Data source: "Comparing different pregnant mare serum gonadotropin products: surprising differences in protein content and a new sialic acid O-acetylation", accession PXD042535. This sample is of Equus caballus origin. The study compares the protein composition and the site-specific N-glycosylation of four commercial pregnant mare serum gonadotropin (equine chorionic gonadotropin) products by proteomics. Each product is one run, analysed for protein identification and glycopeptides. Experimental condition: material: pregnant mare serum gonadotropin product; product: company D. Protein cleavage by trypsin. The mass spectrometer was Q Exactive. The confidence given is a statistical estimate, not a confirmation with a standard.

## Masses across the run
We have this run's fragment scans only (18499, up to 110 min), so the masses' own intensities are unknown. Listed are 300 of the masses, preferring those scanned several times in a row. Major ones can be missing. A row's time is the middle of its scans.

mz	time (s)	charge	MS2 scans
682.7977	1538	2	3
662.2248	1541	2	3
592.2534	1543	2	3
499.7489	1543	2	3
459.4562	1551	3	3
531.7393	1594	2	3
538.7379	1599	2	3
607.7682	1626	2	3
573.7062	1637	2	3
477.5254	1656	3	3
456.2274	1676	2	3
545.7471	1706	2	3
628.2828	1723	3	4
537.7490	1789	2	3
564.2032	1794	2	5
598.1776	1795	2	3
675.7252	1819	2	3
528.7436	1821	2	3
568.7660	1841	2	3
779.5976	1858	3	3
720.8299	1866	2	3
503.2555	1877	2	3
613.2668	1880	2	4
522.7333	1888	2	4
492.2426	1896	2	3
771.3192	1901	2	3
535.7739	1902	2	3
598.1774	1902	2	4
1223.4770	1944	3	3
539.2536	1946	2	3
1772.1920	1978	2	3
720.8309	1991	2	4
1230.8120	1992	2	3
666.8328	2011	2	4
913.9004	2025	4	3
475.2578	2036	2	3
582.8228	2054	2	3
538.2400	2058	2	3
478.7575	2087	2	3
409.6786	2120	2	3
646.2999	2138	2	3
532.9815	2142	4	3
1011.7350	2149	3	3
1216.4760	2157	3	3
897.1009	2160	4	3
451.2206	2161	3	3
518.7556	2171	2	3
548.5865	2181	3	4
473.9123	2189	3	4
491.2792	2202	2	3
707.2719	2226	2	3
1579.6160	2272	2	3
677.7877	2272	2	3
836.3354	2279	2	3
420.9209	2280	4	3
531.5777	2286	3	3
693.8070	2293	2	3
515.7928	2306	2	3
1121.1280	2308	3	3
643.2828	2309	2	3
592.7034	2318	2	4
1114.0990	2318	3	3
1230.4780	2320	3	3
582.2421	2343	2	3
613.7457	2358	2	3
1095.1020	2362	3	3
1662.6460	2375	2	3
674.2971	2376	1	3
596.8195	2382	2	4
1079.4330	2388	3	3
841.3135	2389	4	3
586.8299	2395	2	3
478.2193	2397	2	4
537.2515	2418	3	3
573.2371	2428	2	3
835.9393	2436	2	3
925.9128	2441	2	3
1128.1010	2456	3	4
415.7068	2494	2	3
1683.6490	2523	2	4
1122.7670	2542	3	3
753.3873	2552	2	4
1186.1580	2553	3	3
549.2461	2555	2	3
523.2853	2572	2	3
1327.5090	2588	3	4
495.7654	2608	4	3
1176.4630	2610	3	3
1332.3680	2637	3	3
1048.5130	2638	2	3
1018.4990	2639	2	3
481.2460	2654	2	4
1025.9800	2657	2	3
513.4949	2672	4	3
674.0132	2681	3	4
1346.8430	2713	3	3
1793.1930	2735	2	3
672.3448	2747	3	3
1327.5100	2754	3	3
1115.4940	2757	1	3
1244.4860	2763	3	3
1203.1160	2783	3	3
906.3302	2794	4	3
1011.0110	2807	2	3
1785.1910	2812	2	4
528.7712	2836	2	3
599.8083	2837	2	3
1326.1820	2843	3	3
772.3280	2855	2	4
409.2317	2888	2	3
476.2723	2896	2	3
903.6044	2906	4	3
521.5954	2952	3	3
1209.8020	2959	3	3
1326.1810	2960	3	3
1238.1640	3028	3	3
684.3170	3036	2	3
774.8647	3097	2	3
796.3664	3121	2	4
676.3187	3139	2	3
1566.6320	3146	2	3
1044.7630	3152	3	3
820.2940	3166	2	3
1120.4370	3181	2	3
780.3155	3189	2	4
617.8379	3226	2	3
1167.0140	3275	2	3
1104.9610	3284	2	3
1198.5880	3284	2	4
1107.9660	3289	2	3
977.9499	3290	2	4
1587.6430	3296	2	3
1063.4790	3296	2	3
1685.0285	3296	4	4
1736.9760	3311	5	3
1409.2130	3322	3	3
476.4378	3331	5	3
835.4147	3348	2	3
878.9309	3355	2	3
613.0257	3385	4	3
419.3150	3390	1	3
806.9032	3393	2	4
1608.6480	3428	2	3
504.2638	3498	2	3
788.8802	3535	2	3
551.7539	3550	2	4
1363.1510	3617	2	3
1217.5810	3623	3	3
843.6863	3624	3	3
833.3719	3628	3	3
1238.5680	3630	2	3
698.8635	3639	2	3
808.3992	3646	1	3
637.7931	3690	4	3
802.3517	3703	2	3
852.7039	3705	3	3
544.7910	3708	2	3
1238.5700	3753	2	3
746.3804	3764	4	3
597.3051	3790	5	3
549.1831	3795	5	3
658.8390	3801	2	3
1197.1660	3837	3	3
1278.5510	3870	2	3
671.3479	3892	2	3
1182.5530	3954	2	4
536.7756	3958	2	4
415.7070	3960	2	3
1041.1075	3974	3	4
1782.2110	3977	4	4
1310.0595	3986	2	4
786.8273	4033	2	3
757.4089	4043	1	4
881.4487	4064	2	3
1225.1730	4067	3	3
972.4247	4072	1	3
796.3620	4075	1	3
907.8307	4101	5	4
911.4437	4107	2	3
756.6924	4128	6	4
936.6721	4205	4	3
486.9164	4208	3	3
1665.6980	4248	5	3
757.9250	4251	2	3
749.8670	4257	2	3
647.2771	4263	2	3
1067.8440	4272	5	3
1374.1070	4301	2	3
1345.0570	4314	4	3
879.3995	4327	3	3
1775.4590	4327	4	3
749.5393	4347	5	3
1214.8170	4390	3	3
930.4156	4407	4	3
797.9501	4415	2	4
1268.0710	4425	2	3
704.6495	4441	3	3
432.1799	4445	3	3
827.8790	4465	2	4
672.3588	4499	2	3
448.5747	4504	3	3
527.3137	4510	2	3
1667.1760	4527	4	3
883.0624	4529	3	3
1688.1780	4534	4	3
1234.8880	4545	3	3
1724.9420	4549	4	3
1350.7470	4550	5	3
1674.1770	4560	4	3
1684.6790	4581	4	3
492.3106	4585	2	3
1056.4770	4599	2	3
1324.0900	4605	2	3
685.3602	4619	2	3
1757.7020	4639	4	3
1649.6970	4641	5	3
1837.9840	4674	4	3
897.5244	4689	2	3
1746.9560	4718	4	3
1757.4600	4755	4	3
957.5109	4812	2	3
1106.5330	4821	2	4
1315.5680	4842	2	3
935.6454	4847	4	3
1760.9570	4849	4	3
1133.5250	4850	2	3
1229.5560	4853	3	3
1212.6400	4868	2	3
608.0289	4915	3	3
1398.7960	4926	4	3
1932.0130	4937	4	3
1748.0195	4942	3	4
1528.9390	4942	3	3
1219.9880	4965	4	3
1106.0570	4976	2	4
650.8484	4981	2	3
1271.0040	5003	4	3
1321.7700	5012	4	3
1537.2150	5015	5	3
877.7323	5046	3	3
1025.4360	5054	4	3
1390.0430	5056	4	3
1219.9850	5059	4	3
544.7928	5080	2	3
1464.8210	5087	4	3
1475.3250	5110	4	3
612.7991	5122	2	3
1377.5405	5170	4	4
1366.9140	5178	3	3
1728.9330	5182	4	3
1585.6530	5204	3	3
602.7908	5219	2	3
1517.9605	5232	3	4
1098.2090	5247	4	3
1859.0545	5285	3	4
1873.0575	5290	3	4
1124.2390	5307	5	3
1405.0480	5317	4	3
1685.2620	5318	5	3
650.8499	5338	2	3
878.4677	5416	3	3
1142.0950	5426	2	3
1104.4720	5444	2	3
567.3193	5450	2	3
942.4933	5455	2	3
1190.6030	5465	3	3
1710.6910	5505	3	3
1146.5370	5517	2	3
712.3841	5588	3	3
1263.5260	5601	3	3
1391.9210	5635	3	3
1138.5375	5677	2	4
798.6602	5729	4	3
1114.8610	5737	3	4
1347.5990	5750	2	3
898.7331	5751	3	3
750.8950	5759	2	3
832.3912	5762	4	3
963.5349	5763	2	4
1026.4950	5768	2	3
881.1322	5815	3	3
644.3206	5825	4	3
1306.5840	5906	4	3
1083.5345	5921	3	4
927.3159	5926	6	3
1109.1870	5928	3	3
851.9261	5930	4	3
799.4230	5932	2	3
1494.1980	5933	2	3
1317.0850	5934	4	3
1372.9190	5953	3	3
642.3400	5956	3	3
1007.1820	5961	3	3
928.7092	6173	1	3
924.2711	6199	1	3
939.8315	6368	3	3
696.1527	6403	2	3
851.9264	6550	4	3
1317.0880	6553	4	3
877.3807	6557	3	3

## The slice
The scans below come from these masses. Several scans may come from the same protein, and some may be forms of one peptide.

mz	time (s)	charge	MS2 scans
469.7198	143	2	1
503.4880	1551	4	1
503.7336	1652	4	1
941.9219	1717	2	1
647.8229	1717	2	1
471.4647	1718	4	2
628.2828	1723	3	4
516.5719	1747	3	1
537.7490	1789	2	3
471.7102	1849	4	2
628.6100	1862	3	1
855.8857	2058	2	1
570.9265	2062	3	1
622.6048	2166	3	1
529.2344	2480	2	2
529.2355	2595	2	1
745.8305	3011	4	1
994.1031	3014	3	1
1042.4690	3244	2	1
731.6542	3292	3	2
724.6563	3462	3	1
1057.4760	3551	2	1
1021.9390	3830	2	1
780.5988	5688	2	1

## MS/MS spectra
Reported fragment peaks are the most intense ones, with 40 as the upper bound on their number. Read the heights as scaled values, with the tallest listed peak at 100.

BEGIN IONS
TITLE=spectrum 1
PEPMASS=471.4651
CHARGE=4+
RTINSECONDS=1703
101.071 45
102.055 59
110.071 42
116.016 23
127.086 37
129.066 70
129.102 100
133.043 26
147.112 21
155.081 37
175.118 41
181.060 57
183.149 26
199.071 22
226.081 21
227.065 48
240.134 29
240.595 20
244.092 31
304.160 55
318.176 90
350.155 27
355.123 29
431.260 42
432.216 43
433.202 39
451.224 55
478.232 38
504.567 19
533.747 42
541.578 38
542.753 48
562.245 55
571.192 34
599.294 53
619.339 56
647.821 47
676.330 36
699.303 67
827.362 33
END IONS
Suggested sequence: QDQC(+57.02)GPLEKQHEEER
Est. probability: 99%
Fragment ions:
ion	m/z
y5+	699.30
imm. E	102.06
y2+	304.16
y4+	562.25
y11+++	451.22
y9++	599.29
y8++	542.75
b2-NH3+	227.07
y10++	647.82
a1+	101.07
y10+++	432.22
imm. H	110.07
y8-H2O++	533.75
y1+	175.12
y3+	433.20
y7++	478.23
int(GP-CO)	127.09
int(GP)	155.08
y11++	676.33
b5-H2O+	571.19
y6+	827.36
b2+	244.09
b3-NH3+	355.12
y5++	350.16
imm. C(cam)	133.04
b2-H2O+	226.08
y12+++	504.57

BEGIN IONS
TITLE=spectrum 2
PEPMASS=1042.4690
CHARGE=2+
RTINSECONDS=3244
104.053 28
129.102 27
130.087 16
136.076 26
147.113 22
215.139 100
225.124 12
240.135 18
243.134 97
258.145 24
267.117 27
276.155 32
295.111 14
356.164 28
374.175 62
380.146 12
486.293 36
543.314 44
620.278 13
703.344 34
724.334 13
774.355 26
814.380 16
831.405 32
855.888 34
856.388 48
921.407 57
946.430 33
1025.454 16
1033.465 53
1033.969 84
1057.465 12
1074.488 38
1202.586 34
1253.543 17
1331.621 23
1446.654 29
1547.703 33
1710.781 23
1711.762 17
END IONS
Suggested sequence: EIMYTDEKQDQC(+57.02)GPLEK
Est. probability: 99%
Fragment ions:
ion	m/z
a2+	215.14
b2+	243.13
precursor-H2O++ isotope	1033.97
b3+	374.18
y15++	921.41
precursor-H2O++	1033.47
y14++ isotope	856.39
y5+	543.31
y9+	1074.49
y4+	486.29
y14++	855.89
y6+	703.34
y10+	1202.59
y8+	946.43
y13+	1547.70
y2+	276.16
y7+	831.41
y12+	1446.65
imm. M	104.05
b3-H2O+	356.16
int(MY-CO)	267.12
y1-H2O+	129.10
imm. Y	136.08
y13++	774.36
y2-H2O+	258.15
y11+	1331.62
y1+	147.11
b10+	1253.54
y7-NH3+	814.38
y1-NH3+	130.09
int(MY)	295.11
b5-H2O+	620.28
y9-NH3+	1057.47
b2-H2O+	225.12
int(YTD)	380.15

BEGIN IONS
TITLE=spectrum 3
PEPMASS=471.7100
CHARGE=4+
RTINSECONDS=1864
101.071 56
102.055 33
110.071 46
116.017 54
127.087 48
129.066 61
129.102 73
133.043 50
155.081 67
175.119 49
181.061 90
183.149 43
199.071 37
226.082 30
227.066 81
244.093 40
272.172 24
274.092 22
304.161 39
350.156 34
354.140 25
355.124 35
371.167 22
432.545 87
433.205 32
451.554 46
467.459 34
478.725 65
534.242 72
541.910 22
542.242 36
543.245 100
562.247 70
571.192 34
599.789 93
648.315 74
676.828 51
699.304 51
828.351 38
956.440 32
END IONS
Compared with scan 1, this peptide measures about 0.98 Da heavier. Recurring here: scan 1's b2+, y1+, y2+, y3+, y4+, y5+ and y5++. Moved by the same mass, divided by the ion's charge: that scan's y6+ to 828.35, y7++ to 478.73, y8++ to 543.25, y9++ to 599.79, y10++ to 648.32.
Suggested sequence: QDQC(+57.02)GPLEKQ(+0.98)HEEER
Est. probability: 99%
Fragment ions:
ion	m/z
y8++	543.25
y9++	599.79
y10+++	432.55
b2-NH3+	227.07
y10++	648.32
y8-H2O++	534.24
y4+	562.25
int(GP)	155.08
y7++	478.73
a1+	101.07
y11++	676.83
y5+	699.30
imm. C(cam)	133.04
y1+	175.12
int(GP-CO)	127.09
y11+++	451.55
imm. H	110.07
b2+	244.09
y2+	304.16
y6+	828.35
b3-NH3+	355.12
b5-H2O+	571.19
y5++	350.16
imm. E	102.06
y7+	956.44
y3+	433.21
b2-H2O+	226.08
b3-H2O+	354.14

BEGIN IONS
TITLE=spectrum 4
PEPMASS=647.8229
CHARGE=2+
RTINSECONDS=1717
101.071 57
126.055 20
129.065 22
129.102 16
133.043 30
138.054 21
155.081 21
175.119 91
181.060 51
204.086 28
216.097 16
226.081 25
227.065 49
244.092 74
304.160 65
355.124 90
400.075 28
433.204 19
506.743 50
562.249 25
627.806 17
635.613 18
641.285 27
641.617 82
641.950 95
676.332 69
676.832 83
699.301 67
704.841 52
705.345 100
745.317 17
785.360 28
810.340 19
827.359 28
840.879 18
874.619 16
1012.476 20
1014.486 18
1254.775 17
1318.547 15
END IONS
Against scan 1, this peptide measures about 588.20 Da lighter. Shared peaks include scan 1's y1+, y2+, y3+, y4+, y5+ and y6+.
Suggested sequence: PLEKQHEEER
Est. probability: 99%
Fragment ions:
ion	m/z
y1+	175.12
y5+	699.30
y2+	304.16
imm. Q	101.07
y6+	827.36
y4+	562.25
y6-NH3+	810.34
y3+	433.20

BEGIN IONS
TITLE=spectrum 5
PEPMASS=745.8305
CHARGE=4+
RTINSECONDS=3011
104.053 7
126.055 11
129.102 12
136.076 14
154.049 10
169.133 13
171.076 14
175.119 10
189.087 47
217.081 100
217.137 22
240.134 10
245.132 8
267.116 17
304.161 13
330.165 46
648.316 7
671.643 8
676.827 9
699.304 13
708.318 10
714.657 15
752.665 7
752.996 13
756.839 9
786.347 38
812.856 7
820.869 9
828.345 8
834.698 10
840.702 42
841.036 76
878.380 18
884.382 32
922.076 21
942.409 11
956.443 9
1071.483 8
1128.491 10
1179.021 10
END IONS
Compared with scan 3, this peptide measures about 1096.48 Da heavier. Recurring here: that scan's y1+, y2+, y5+, y6+, y7+, y10++ and y11++.
Suggested sequence: SEIMYTDEKQDQC(+57.02)GPLEKQ(+0.98)HEEER
Est. probability: 99%
Fragment ions:
ion	m/z
b2+	217.08
y20+++ isotope	841.04
a2+	189.09
b3+	330.17
y20+++	840.70
y19+++	786.35
y21+++	884.38
int(IM-CO)	217.14
y22+++	922.08
y14++	878.38
imm. Y	136.08
y5+	699.30
y18+++ isotope	753.00
y2+	304.16
y15++	942.41
y18++	1128.49
y19++	1179.02
y1+	175.12
y12++	756.84
y7+	956.44
y11++	676.83
y13++	820.87
int(IM)	245.13
y6+	828.35
y10++	648.32
y18+++	752.67
imm. M	104.05

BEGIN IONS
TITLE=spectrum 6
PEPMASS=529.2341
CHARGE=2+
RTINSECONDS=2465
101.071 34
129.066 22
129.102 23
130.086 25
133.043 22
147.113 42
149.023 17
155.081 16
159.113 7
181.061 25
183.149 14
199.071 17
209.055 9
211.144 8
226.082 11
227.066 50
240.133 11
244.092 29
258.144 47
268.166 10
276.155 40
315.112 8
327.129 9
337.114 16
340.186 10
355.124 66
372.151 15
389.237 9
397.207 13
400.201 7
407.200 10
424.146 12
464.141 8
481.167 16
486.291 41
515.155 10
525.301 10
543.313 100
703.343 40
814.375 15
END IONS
Relative to scan 2, the neutral mass is about 1026.47 Da lighter. Shared peaks include scan 2's y1+, y2+, y4+, y5+ and y6+. Moved by the same mass: scan 2's b10+ to 227.07 (b2+ here).
Suggested sequence: (-17.03)-QDQC(+57.02)GPLEK
Est. probability: 99%
Fragment ions:
ion	m/z
y5+	543.31
b3+	355.12
b2+	227.07
y2-H2O+	258.14
y1+	147.11
y4+	486.29
y6+	703.34
y2+	276.16
imm. Q	101.07
int(DQ)	244.09
y1-NH3+	130.09
y1-H2O+	129.10
imm. C(cam)	133.04
a2+	199.07
int(GP)	155.08
b3-H2O+	337.11
y7-NH3+	814.38
int(PL-CO)	183.15
int(GPLE)	397.21
b4+	515.16
int(GPL)	268.17
y7-H2O++	407.20
int(PLE)	340.19
y5-H2O+	525.30
a3+	327.13
y3+	389.24
b2-H2O+	209.06
int(C(+57.02)GP)	315.11
int(PL)	211.14

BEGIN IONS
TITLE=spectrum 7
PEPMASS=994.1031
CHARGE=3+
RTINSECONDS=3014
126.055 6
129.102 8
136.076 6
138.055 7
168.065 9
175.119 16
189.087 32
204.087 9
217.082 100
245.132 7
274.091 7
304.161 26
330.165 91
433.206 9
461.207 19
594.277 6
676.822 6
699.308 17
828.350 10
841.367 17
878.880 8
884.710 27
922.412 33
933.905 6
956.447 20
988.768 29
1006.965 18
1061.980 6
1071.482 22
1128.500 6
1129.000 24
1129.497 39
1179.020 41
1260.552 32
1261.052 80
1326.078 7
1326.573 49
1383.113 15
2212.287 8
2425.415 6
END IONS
The same neutral mass as scan 5, at another charge and at about the same time. The peaks in common include that scan's y1+, y2+, y5+, y6+, y7+, y11++, y18++ and y19++.
Suggested sequence: SEIMYTDEKQDQC(+57.02)GPLEKQ(+0.98)HEEER
Est. probability: 99%
Fragment ions:
ion	m/z
b2+	217.08
b3+	330.17
y20++ isotope	1261.05
y19++	1179.02
a2+	189.09
y20++	1260.55
y2+	304.16
y7+	956.45
b4+	461.21
y5+	699.31
y1+	175.12
y6+	828.35
y3+	433.21
y21++	1326.08
int(IM)	245.13
imm. Y	136.08
y15-NH3++	933.91
y11++	676.82
y18++	1128.50
y17-H2O++	1061.98

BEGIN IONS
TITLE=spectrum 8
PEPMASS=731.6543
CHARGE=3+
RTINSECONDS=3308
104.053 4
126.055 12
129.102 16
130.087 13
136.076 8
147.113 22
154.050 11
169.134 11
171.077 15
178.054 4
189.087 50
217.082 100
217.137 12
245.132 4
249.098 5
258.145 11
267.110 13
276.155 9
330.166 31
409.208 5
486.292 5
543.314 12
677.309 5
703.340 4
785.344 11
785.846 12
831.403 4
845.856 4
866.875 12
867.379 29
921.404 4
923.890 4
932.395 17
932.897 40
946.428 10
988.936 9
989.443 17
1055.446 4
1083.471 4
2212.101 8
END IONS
Compared with scan 2, this peptide measures about 109.02 Da heavier. The peaks in common include scan 2's y1+, y2+, y4+, y5+, y6+, y7+ and y8+.
Suggested sequence: SEIMYTDEKQDQC(+57.02)GPLEK + a sodium ion in place of a proton (+21.982 Da) (site open)
Est. probability: 90%
Fragment ions:
ion	m/z
b2+	217.08
a2+	189.09
b3+	330.17
y1+	147.11
y15++	932.40
y16++ isotope	989.44
y1-H2O+	129.10
y1-NH3+	130.09
int(IM-CO)	217.14
y5+	543.31
y13++ isotope	785.85
y14++	866.88
y13++	785.34
y2-H2O+	258.15
y8+	946.43
y2+	276.16
y16++	988.94
imm. Y	136.08
y4+	486.29
y11++	677.31
int(IM)	245.13
y6+	703.34
y15-NH3++	923.89
imm. M	104.05
y7+	831.40

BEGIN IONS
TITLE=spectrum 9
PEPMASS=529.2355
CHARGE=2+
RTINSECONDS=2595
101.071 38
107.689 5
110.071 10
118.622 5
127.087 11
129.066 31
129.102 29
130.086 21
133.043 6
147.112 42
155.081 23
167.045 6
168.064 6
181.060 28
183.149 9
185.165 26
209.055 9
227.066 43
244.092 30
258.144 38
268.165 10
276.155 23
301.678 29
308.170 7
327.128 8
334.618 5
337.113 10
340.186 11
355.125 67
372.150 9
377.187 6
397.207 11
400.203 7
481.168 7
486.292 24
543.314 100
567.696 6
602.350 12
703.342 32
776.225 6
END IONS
The same precursor as scan 6, but 2 min later. Recurring here: scan 6's b2+, b3+, y1+, y2+, y4+, y5+ and y6+.
Suggested sequence: (-17.03)-QDQC(+57.02)GPLEK
Est. probability: 99%
Fragment ions:
ion	m/z
y5+	543.31
b3+	355.13
b2+	227.07
y1+	147.11
imm. Q	101.07
y2-H2O+	258.14
y6+	703.34
int(DQ)	244.09
y1-H2O+	129.10
y4+	486.29
int(GP)	155.08
y2+	276.16
y1-NH3+	130.09
int(GPLE)	397.21
int(GP-CO)	127.09
int(PLE)	340.19
int(GPL)	268.17
b3-H2O+	337.11
b2-H2O+	209.06
a3+	327.13
imm. C(cam)	133.04

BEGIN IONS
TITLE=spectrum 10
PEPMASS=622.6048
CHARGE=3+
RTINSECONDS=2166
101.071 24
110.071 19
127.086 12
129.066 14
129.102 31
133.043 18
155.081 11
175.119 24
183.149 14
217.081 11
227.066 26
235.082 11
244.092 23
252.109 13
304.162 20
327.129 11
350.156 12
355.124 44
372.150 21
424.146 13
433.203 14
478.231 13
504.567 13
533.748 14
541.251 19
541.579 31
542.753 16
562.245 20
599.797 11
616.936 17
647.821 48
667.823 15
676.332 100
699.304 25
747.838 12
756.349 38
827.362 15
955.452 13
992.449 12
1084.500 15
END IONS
Against scan 1, this peptide measures about 17.04 Da lighter. The peaks in common include that scan's y5+, y5++, y6+, y7++, y8++, y10++, y11++ and y12+++.
Suggested sequence: (-17.03)-QDQC(+57.02)GPLEKQHEEER
Est. probability: 90%
Fragment ions:
ion	m/z
y11++	676.33
y10++	647.82
b3+	355.12
y12++	756.35
b2+	227.07
y5+	699.30
y1+	175.12
imm. Q	101.07
int(DQ)	244.09
y4+	562.25
y2+	304.16
imm. H	110.07
imm. C(cam)	133.04
precursor-NH3+++	616.94
y8++	542.75
y6+	827.36
y8+	1084.50
y11-NH3++	667.82
y8-H2O++	533.75
y3+	433.20
y7++	478.23
y12+++	504.57
y7+	955.45
int(GP-CO)	127.09
y12-NH3++	747.84
y5++	350.16
int(GP)	155.08
a3+	327.13

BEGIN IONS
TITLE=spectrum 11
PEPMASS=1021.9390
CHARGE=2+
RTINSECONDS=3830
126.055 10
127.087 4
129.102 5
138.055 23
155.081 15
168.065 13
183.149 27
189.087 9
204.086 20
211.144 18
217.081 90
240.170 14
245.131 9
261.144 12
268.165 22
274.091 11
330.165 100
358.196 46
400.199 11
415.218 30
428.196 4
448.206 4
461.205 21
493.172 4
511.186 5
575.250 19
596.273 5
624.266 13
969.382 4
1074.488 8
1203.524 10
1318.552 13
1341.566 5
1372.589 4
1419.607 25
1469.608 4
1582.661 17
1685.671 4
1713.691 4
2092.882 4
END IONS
Against scan 7, this peptide measures about 937.42 Da lighter. The peaks in common include that scan's b2+, b3+ and b4+.
Suggested sequence: SEIMYTDEKQDQC(+57.02)GPLE
Est. probability: 99%
Fragment ions:
ion	m/z
b3+	330.17
b2+	217.08
y3+	358.20
y4+	415.22
int(PL-CO)	183.15
y12+	1419.61
int(GPL)	268.17
b4+	461.21
y5+	575.25
int(PL)	211.14
y13+	1582.66
int(GP)	155.08
y11+	1318.55
b5+	624.27
y2+	261.14
y10+	1203.52
a2+	189.09
int(IM)	245.13
y9+	1074.49
a5+	596.27
int(MYTD)	511.19
int(GP-CO)	127.09
b8+	969.38
y14+	1713.69
int(C(+57.02)GPL)	428.20
b14+	1685.67

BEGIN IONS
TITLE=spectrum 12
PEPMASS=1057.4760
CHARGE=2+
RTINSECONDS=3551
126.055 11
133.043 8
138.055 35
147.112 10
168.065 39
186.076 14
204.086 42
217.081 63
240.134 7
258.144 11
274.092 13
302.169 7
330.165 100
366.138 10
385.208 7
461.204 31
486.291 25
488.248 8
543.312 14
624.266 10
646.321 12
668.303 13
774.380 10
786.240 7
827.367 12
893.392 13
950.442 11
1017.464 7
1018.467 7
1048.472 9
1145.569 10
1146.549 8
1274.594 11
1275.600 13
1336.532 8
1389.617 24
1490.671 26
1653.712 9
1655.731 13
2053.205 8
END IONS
Against scan 2, this peptide measures about 30.01 Da heavier. The peaks in common include that scan's y1+, y4+ and y5+.
Suggested sequence: SEIMYTDEKQDQCGPLEK
Est. probability: 99%
Fragment ions:
ion	m/z
b3+	330.17
b2+	217.08
b4+	461.20
y13+	1490.67
y4+	486.29
y12+	1389.62
y5+	543.31
y11+ isotope	1275.60
y14++	827.37
y6+	646.32
y11+	1274.59
y2-H2O+	258.14
y7+	774.38
b5+	624.27
y1+	147.11
precursor-H2O++	1048.47
y9+ isotope	1018.47
y9+	1017.46
a3+	302.17

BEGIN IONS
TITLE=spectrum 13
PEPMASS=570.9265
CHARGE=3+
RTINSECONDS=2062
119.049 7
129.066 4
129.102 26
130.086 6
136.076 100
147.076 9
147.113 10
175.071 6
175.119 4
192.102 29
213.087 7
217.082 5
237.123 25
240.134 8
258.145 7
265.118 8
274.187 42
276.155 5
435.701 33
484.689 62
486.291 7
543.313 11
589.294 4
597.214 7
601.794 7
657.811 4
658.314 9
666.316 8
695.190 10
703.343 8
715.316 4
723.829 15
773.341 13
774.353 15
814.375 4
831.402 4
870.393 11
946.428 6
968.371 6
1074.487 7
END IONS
Relative to scan 2, this peptide measures about 373.17 Da lighter. The peaks in common include that scan's y2+, y4+, y5+, y6+, y7+, y8+, y9+ and y13++.
Suggested sequence: YTDEKQDQC(+57.02)GPLEK
Est. probability: 99%
Fragment ions:
ion	m/z
imm. Y	136.08
y1-H2O+	129.10
a2+	237.12
y13++	774.35
y12++	723.83
y5+	543.31
y1+	147.11
y6+	703.34
y11++	666.32
b2+	265.12
y2-H2O+	258.15
y9+	1074.49
y4+	486.29
y10++	601.79
y8+	946.43
y1-NH3+	130.09
y2+	276.16
int(TD)	217.08
y7+	831.40
y12-NH3++	715.32
y7-NH3+	814.38

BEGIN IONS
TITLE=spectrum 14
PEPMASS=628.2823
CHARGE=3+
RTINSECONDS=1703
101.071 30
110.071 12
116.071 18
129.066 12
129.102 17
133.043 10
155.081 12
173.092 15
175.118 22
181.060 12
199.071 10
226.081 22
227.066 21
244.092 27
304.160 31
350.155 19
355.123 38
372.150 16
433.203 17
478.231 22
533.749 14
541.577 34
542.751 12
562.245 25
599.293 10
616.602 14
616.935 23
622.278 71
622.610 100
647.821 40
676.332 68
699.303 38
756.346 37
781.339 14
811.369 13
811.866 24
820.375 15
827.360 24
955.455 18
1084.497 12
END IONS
Same neutral mass as scan 1, at another charge and at about the same time. Shared peaks include that scan's y5+, y5++, y6+, y7++, y8++, y9++, y10++ and y11++.
Suggested sequence: QDQC(+57.02)GPLEKQHEEER
Est. probability: 99%
Fragment ions:
ion	m/z
precursor-NH3+++	622.61
precursor-H2O+++	622.28
y11++	676.33
y10++	647.82
b3-NH3+	355.12
y5+	699.30
y12++	756.35
y2+	304.16
a1+	101.07
b2+	244.09
y4+	562.25
y6+	827.36
y13-NH3++	811.87
y7++	478.23
y1+	175.12
b2-H2O+	226.08
b2-NH3+	227.07
y5++	350.16
y7+	955.46
y3+	433.20
b3+	372.15
y13++	820.38
y8-H2O++	533.75
y13-H2O++	811.37
int(GP)	155.08
y8+	1084.50
y8++	542.75
imm. H	110.07
y9++	599.29
imm. C(cam)	133.04

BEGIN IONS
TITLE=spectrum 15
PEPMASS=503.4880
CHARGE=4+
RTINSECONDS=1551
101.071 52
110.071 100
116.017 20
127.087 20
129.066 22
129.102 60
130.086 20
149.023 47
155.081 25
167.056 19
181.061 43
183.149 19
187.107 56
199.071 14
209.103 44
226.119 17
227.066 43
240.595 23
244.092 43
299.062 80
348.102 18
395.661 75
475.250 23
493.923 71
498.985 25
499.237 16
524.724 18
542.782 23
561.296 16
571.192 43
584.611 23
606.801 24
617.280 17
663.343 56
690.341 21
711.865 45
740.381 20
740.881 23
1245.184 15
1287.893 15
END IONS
Compared with scan 1, this peptide measures about 128.09 Da heavier. Shared peaks include scan 1's b2+. Shifted by that mass, divided by the ion's charge: scan 1's y3+ to 561.30 (y4+ here), y4+ to 690.34 (y5+ here), y8++ to 606.80 (y9++ here), y9++ to 663.34 (y10++ here), y10++ to 711.87 (y11++ here).
Suggested sequence: QDQC(+57.02)GPLEKQHEEERK
Est. probability: 90%
Fragment ions:
ion	m/z
imm. H	110.07
y12+++	493.92
y1-H2O+	129.10
y10++	663.34
a1+	101.07
y11++	711.87
b2+	244.09
b2-NH3+	227.07
b5-H2O+	571.19
int(GP)	155.08
precursor-H2O++++	498.99
y9++	606.80
y12++ isotope	740.88
y5+	690.34
y12++	740.38
int(GP-CO)	127.09
y1-NH3+	130.09
precursor-H2O++++ isotope	499.24
y4+	561.30

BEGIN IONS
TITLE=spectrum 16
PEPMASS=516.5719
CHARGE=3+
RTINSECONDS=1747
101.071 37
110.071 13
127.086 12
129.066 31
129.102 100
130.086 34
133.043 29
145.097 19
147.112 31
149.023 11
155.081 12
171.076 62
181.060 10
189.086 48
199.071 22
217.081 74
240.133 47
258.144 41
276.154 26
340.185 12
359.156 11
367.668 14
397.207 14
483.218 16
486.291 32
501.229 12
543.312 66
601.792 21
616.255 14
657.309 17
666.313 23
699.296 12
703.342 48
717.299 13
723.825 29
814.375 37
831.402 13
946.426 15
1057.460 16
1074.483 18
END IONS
Compared with scan 13, the neutral mass is about 163.06 Da lighter. The peaks in common include that scan's y5+, y6+, y7+, y8+, y9+, y10++, y11++ and y12++.
Suggested sequence: TDEKQDQC(+57.02)GPLEK
Est. probability: 99%
Fragment ions:
ion	m/z
y1-H2O+	129.10
b2+	217.08
y5+	543.31
y6+	703.34
a2+	189.09
y2-H2O+	258.14
y7-NH3+	814.38
imm. Q	101.07
y1-NH3+	130.09
y4+	486.29
y1+	147.11
y12++	723.83
imm. C(cam)	133.04
y2+	276.15
y11++	666.31
b2-H2O+	199.07
y10++	601.79
y9+	1074.48
y11-H2O++	657.31
y9-NH3+	1057.46
y8+	946.43
int(GPLE)	397.21
b6+	717.30
y7+	831.40
int(DEKQ)	501.23
b6-H2O+	699.30
int(GP-CO)	127.09
int(GP)	155.08
int(PLE)	340.19
b6++	359.16

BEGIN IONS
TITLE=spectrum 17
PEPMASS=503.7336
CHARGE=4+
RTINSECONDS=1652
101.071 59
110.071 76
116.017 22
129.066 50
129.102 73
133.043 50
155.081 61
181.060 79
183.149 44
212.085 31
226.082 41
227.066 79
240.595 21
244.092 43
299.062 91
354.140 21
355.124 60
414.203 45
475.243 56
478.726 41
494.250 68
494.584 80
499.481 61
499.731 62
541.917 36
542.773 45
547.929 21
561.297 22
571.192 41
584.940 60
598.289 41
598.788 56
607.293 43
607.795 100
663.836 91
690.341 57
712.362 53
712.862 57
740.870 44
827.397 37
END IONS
Compared with scan 15, the neutral mass is about 0.98 Da heavier. Shared peaks include scan 15's b2+, y4+ and y5+. Shifted by that mass, divided by the ion's charge: scan 15's y9++ to 607.29, y10++ to 663.84, y11++ to 712.36, y12++ to 740.87, y12+++ to 494.25.
Suggested sequence: QDQC(+57.02)GPLEKQ(+0.98)HEEERK
Est. probability: 98%
Fragment ions:
ion	m/z
y10++	663.84
y12+++ isotope	494.58
b2-NH3+	227.07
imm. H	110.07
y1-H2O+	129.10
y12+++	494.25
precursor-NH3++++ isotope	499.73
int(GP)	155.08
precursor-NH3++++	499.48
b3-NH3+	355.12
a1+	101.07
y11++ isotope	712.86
y5+	690.34
y11+++	475.24
y9-H2O++ isotope	598.79
y11++	712.36
imm. C(cam)	133.04
y6++	414.20
y8++	542.77
y12++	740.87
y9++	607.29
b2+	244.09
b2-H2O+	226.08
y9-H2O++	598.29
y7++	478.73
b5-H2O+	571.19
y6+	827.40
y4+	561.30
b3-H2O+	354.14

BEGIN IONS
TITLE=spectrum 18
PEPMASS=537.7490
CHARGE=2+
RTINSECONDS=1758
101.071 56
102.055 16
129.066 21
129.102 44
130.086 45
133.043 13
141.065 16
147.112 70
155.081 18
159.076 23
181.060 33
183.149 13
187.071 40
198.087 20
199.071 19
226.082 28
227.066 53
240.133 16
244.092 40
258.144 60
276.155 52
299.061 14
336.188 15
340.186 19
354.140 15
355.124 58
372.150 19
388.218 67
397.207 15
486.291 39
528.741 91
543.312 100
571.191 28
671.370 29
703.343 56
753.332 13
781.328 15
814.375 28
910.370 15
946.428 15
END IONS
Compared with scan 9, this peptide measures about 17.03 Da heavier. Recurring here: scan 9's y1+, y2+, y4+, y5+ and y6+. Shifted by that mass: that scan's b2+ to 244.09, b3+ to 372.15.
Suggested sequence: QDQC(+57.02)GPLEK
Est. probability: 99%
Fragment ions:
ion	m/z
y5+	543.31
precursor-H2O++	528.74
y1+	147.11
y2-H2O+	258.14
b3-NH3+	355.12
y6+	703.34
a1+	101.07
b2-NH3+	227.07
y2+	276.16
y1-NH3+	130.09
y1-H2O+	129.10
b2+	244.09
y4+	486.29
y7-NH3+	814.38
b5-H2O+	571.19
b2-H2O+	226.08
b3+	372.15
int(PLE)	340.19
int(GP)	155.08
imm. E	102.06
b7-H2O+	781.33
y8+	946.43
b8-H2O+	910.37
int(GPLE)	397.21
b3-H2O+	354.14
imm. C(cam)	133.04

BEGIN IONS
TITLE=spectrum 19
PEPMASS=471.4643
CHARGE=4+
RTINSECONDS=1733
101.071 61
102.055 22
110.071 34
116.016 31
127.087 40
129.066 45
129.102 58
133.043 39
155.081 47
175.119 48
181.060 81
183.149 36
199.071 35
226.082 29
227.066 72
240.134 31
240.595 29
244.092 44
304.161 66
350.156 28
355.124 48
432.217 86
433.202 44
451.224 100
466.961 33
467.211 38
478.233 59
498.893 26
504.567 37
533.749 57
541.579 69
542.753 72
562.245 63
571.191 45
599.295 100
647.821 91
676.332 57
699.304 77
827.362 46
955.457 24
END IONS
Same neutral mass as scan 14, at another charge. The peaks in common include scan 14's y5++, y6+, y7+, y7++, y8++, y9++, y10++ and y11++.
Suggested sequence: QDQC(+57.02)GPLEKQHEEER
Est. probability: 99%
Fragment ions:
ion	m/z
y11+++	451.22
y9++	599.30
y10++	647.82
y10+++	432.22
y5+	699.30
b2-NH3+	227.07
y8++	542.75
y2+	304.16
y4+	562.25
a1+	101.07
y7++	478.23
y11++	676.33
y8-H2O++	533.75
y1+	175.12
b3-NH3+	355.12
int(GP)	155.08
y6+	827.36
b5-H2O+	571.19
y3+	433.20
b2+	244.09
int(GP-CO)	127.09
imm. C(cam)	133.04
precursor-NH3++++	467.21
y12+++	504.57
imm. H	110.07
precursor-H2O++++	466.96
b2-H2O+	226.08
y5++	350.16
y7+	955.46
imm. E	102.06

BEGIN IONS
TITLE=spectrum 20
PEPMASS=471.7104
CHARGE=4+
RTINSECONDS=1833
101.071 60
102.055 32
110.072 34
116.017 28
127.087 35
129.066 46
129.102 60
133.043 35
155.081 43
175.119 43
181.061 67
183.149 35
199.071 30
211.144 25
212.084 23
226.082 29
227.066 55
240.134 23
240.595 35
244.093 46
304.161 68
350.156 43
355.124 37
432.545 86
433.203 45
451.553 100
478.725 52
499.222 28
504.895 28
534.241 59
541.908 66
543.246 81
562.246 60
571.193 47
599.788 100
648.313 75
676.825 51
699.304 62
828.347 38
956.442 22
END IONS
Same precursor as scan 3. Shared peaks include scan 3's y7+, y7++, y8++, y9++, y10++, y10+++, y11++ and y11+++.
Suggested sequence: QDQC(+57.02)GPLEKQ(+0.98)HEEER
Est. probability: 99%
Fragment ions:
ion	m/z
y11+++	451.55
y9++	599.79
y10+++	432.55
y8++	543.25
y10++	648.31
y2+	304.16
y5+	699.30
y4+	562.25
a1+	101.07
y8-H2O++	534.24
b2-NH3+	227.07
y7++	478.73
y11++	676.83
b5-H2O+	571.19
b2+	244.09
y3+	433.20
y1+	175.12
y5++	350.16
int(GP)	155.08
y6+	828.35
b3-NH3+	355.12
imm. C(cam)	133.04
int(GP-CO)	127.09
int(PL-CO)	183.15
imm. H	110.07
imm. E	102.06
b2-H2O+	226.08
y12+++	504.90
int(PL)	211.14
y7+	956.44

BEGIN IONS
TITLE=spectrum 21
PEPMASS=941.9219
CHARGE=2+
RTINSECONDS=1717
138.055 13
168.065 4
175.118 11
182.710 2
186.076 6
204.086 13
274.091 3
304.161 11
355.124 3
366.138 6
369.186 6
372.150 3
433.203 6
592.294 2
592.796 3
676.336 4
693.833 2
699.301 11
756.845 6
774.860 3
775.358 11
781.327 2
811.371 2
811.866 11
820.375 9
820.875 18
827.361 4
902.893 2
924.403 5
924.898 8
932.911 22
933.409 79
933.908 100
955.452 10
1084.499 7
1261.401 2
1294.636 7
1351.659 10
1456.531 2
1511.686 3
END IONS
Same neutral mass as scan 19, at another charge and at about the same time. Recurring here: that scan's y1+, y2+, y3+, y5+, y6+, y7+ and y11++.
Suggested sequence: QDQC(+57.02)GPLEKQHEEER
Est. probability: 99%
Fragment ions:
ion	m/z
precursor-NH3++ isotope	933.91
precursor-NH3++	933.41
precursor-H2O++	932.91
y13++ isotope	820.88
y5+	699.30
y13-NH3++	811.87
y2+	304.16
y1+	175.12
y7+	955.45
y11+	1351.66
y13++	820.38
y8+	1084.50
y10+	1294.64
y3+	433.20
y11++	676.34
y6+	827.36
b3-NH3+	355.12
b3+	372.15
y12+	1511.69
y13-H2O++	811.37
b7-H2O+	781.33

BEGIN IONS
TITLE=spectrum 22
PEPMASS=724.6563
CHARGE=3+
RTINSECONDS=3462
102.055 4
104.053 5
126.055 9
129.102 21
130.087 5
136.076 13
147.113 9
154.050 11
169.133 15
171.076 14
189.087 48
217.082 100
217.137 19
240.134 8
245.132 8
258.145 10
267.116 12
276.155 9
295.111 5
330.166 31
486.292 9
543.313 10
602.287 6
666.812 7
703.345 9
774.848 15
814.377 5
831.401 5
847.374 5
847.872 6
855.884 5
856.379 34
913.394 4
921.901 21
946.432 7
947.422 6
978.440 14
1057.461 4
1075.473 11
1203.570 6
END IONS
Against scan 12, this peptide measures about 58.01 Da heavier. Shared peaks include scan 12's b2+, b3+, y1+, y4+ and y5+. Moved by the same mass, divided by the ion's charge: scan 12's y9+ to 1075.47, y14++ to 856.38.
Suggested sequence: SEIMYTDEKQ(+0.98)DQC(+57.02)GPLEK
Est. probability: 98%
Fragment ions:
ion	m/z
b2+	217.08
a2+	189.09
y14++	856.38
b3+	330.17
y1-H2O+	129.10
y15++	921.90
int(IM-CO)	217.14
y13++	774.85
y16++	978.44
imm. Y	136.08
int(MY-CO)	267.12
y9+	1075.47
y5+	543.31
y2-H2O+	258.15
y6+	703.35
y4+	486.29
y1+	147.11
y2+	276.16
int(IM)	245.13
y11++	666.81
y8+	946.43
y10+	1203.57
y14-NH3++	847.87
y10++	602.29
y1-NH3+	130.09
y7+	831.40
int(MY)	295.11
y14-H2O++	847.37
imm. M	104.05
y7-NH3+	814.38
y9-H2O+	1057.46
imm. E	102.06

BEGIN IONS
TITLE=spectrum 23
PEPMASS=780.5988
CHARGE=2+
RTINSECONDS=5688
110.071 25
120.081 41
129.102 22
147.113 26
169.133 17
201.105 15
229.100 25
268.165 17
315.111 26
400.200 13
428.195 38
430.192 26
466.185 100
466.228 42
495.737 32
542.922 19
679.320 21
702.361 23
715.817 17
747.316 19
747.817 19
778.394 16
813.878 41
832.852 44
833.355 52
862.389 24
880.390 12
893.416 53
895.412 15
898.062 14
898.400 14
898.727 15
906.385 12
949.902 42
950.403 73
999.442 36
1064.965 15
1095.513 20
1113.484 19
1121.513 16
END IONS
Suggested sequence: unknown

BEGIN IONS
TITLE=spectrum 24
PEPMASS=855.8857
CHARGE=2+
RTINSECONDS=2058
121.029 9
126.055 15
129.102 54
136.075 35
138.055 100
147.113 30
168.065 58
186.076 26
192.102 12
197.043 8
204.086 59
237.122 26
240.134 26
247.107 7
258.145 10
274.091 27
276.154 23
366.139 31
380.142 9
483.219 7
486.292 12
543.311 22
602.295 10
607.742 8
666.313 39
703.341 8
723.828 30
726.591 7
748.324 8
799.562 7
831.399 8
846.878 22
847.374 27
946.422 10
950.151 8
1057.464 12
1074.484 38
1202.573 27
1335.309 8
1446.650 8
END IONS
Same neutral mass as scan 13, in a different charge state and at about the same time. Shared peaks include scan 13's y4+, y5+, y6+, y7+, y8+, y9+, y11++ and y12++.
Suggested sequence: YTDEKQDQC(+57.02)GPLEK
Est. probability: 99%
Fragment ions:
ion	m/z
y1-H2O+	129.10
y11++	666.31
y9+	1074.48
imm. Y	136.08
y1+	147.11
y12++	723.83
precursor-NH3++	847.37
y10+	1202.57
a2+	237.12
y2+	276.15
precursor-H2O++	846.88
y5+	543.31
y4+	486.29
y9-NH3+	1057.46
y2-H2O+	258.15
y8+	946.42
b3+	380.14
y12+	1446.65
y6+	703.34
y7+	831.40
b2-H2O+	247.11

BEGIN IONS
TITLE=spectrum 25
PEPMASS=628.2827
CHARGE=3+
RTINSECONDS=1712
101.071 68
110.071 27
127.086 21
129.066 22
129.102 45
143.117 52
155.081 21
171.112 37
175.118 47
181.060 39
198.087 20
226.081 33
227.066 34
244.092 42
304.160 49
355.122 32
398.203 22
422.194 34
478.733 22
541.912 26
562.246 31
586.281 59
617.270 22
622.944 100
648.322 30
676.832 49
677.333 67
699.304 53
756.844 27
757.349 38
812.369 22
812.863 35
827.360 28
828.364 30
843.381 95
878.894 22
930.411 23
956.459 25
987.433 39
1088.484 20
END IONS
The same precursor as scan 14 and at about the same time. Shared peaks include scan 14's b2+, y1+, y2+, y4+, y5+ and y6+.
Suggested sequence: QDQC(+57.02)GPLEKQHEEER
Est. probability: 90%
Fragment ions:
ion	m/z
a1+	101.07
y5+	699.30
y2+	304.16
y1+	175.12
b2+	244.09
b2-NH3+	227.07
b2-H2O+	226.08
b3-NH3+	355.12
y4+	562.25
y6+	827.36
imm. H	110.07

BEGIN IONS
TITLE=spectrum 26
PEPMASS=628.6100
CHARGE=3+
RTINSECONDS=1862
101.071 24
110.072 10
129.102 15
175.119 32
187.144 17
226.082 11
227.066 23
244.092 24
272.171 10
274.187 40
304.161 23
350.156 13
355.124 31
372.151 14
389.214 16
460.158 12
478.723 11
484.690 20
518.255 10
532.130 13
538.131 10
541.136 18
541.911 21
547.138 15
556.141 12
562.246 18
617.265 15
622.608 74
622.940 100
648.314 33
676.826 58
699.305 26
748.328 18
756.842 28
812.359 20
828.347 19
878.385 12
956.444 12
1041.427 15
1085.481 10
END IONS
The same neutral mass as scan 3, in a different charge state and at about the same time. Shared peaks include that scan's y4+, y5+, y5++, y6+, y7+, y7++, y10++ and y11++.
Suggested sequence: QDQC(+57.02)GPLEKQ(+0.98)HEEER
Est. probability: 99%
Fragment ions:
ion	m/z
precursor-NH3+++	622.94
precursor-H2O+++	622.61
y11++	676.83
y10++	648.31
y1+	175.12
b3-NH3+	355.12
y12++	756.84
y5+	699.31
a1+	101.07
b2+	244.09
b2-NH3+	227.07
y2+	304.16
y13-NH3++	812.36
y6+	828.35
y4+	562.25
y12-NH3++	748.33
b3+	372.15
y5++	350.16
y7+	956.44
y14++	878.39
y7++	478.72
b2-H2O+	226.08
imm. H	110.07
y8+	1085.48

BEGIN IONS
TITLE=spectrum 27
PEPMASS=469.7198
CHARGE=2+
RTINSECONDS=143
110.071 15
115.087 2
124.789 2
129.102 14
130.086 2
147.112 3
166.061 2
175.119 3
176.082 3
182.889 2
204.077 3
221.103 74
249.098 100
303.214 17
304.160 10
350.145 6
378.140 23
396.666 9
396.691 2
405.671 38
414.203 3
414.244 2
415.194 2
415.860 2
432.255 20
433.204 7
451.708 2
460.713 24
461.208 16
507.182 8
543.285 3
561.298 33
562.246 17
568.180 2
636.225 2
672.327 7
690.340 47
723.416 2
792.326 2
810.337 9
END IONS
Compared with scan 17, this peptide measures about 1073.48 Da lighter. The peaks in common include scan 17's y4+, y5+ and y6++.
Suggested sequence: (-17.03)-QHEEERK
Est. probability: 99%
Fragment ions:
ion	m/z
b2+	249.10
a2+	221.10
y5+	690.34
y4+	561.30
precursor-H2O++	460.71
b3+	378.14
y3+	432.26
y2+	303.21
precursor-NH3++	461.21
imm. H	110.07
y1-H2O+	129.10
b6++	396.67
b4+	507.18
y5-H2O+	672.33
a3+	350.15
y1+	147.11
y6++	414.20
y4-H2O+	543.29
b5+	636.23
y3-H2O+	414.24
int(EER)	415.19
b6+	792.33
y1-NH3+	130.09

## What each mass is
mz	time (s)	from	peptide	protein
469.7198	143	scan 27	(-17.03)-QHEEERK	Lipocalin/cytosolic fatty-acid binding domain-containing protein (A0A9L0RPN5)
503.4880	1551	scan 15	QDQC(+57.02)GPLEKQHEEERK	Lipocalin/cytosolic fatty-acid binding domain-containing protein (A0A9L0RPN5)
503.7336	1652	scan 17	QDQC(+57.02)GPLEKQ(+0.98)HEEERK	Lipocalin/cytosolic fatty-acid binding domain-containing protein (A0A9L0RPN5)
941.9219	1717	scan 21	QDQC(+57.02)GPLEKQHEEER	Lipocalin/cytosolic fatty-acid binding domain-containing protein (A0A9L0RPN5)
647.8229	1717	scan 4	PLEKQHEEER	Lipocalin/cytosolic fatty-acid binding domain-containing protein (A0A9L0RPN5)
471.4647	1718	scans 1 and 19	QDQC(+57.02)GPLEKQHEEER	Lipocalin/cytosolic fatty-acid binding domain-containing protein (A0A9L0RPN5)
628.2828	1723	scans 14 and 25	QDQC(+57.02)GPLEKQHEEER	Lipocalin/cytosolic fatty-acid binding domain-containing protein (A0A9L0RPN5)
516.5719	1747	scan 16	TDEKQDQC(+57.02)GPLEK	Lipocalin/cytosolic fatty-acid binding domain-containing protein (A0A9L0RPN5)
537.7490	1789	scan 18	QDQC(+57.02)GPLEK	Lipocalin/cytosolic fatty-acid binding domain-containing protein (A0A9L0RPN5)
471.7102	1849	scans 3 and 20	QDQC(+57.02)GPLEKQ(+0.98)HEEER	Lipocalin/cytosolic fatty-acid binding domain-containing protein (A0A9L0RPN5)
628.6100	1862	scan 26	QDQC(+57.02)GPLEKQ(+0.98)HEEER	Lipocalin/cytosolic fatty-acid binding domain-containing protein (A0A9L0RPN5)
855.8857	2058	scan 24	YTDEKQDQC(+57.02)GPLEK	Lipocalin/cytosolic fatty-acid binding domain-containing protein (A0A9L0RPN5)
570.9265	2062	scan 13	YTDEKQDQC(+57.02)GPLEK	Lipocalin/cytosolic fatty-acid binding domain-containing protein (A0A9L0RPN5)
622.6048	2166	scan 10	(-17.03)-QDQC(+57.02)GPLEKQHEEER	Lipocalin/cytosolic fatty-acid binding domain-containing protein (A0A9L0RPN5)
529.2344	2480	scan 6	(-17.03)-QDQC(+57.02)GPLEK	Lipocalin/cytosolic fatty-acid binding domain-containing protein (A0A9L0RPN5)
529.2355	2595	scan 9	(-17.03)-QDQC(+57.02)GPLEK	Lipocalin/cytosolic fatty-acid binding domain-containing protein (A0A9L0RPN5)
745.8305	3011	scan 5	SEIMYTDEKQDQC(+57.02)GPLEKQ(+0.98)HEEER	Lipocalin/cytosolic fatty-acid binding domain-containing protein (A0A9L0RPN5)
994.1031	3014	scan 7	SEIMYTDEKQDQC(+57.02)GPLEKQ(+0.98)HEEER	Lipocalin/cytosolic fatty-acid binding domain-containing protein (A0A9L0RPN5)
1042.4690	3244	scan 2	EIMYTDEKQDQC(+57.02)GPLEK	Lipocalin/cytosolic fatty-acid binding domain-containing protein (A0A9L0RPN5)
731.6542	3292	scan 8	SEIMYTDEKQDQC(+57.02)GPLEK, carrying a sodium ion in place of a proton (+21.982 Da) at an undetermined site	Lipocalin/cytosolic fatty-acid binding domain-containing protein (A0A9L0RPN5)
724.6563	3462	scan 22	SEIMYTDEKQ(+0.98)DQC(+57.02)GPLEK	Lipocalin/cytosolic fatty-acid binding domain-containing protein (A0A9L0RPN5)
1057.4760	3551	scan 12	SEIMYTDEKQDQCGPLEK	Lipocalin/cytosolic fatty-acid binding domain-containing protein (A0A9L0RPN5)
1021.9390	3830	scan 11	SEIMYTDEKQDQC(+57.02)GPLE	Lipocalin/cytosolic fatty-acid binding domain-containing protein (A0A9L0RPN5)
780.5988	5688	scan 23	no label	-

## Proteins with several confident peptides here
- Scans 1, 2, 3, 4, 5, 6, 7, 8, 9, 10, 11, 12, 13, 14, 15, 16, 17, 18, 19, 20, 21, 22, 24, 25, 26 and 27: 11 peptides of Lipocalin/cytosolic fatty-acid binding domain-containing protein (LOC100050100, A0A9L0RPN5). These scans cover residues 171-195 of its 201 residues.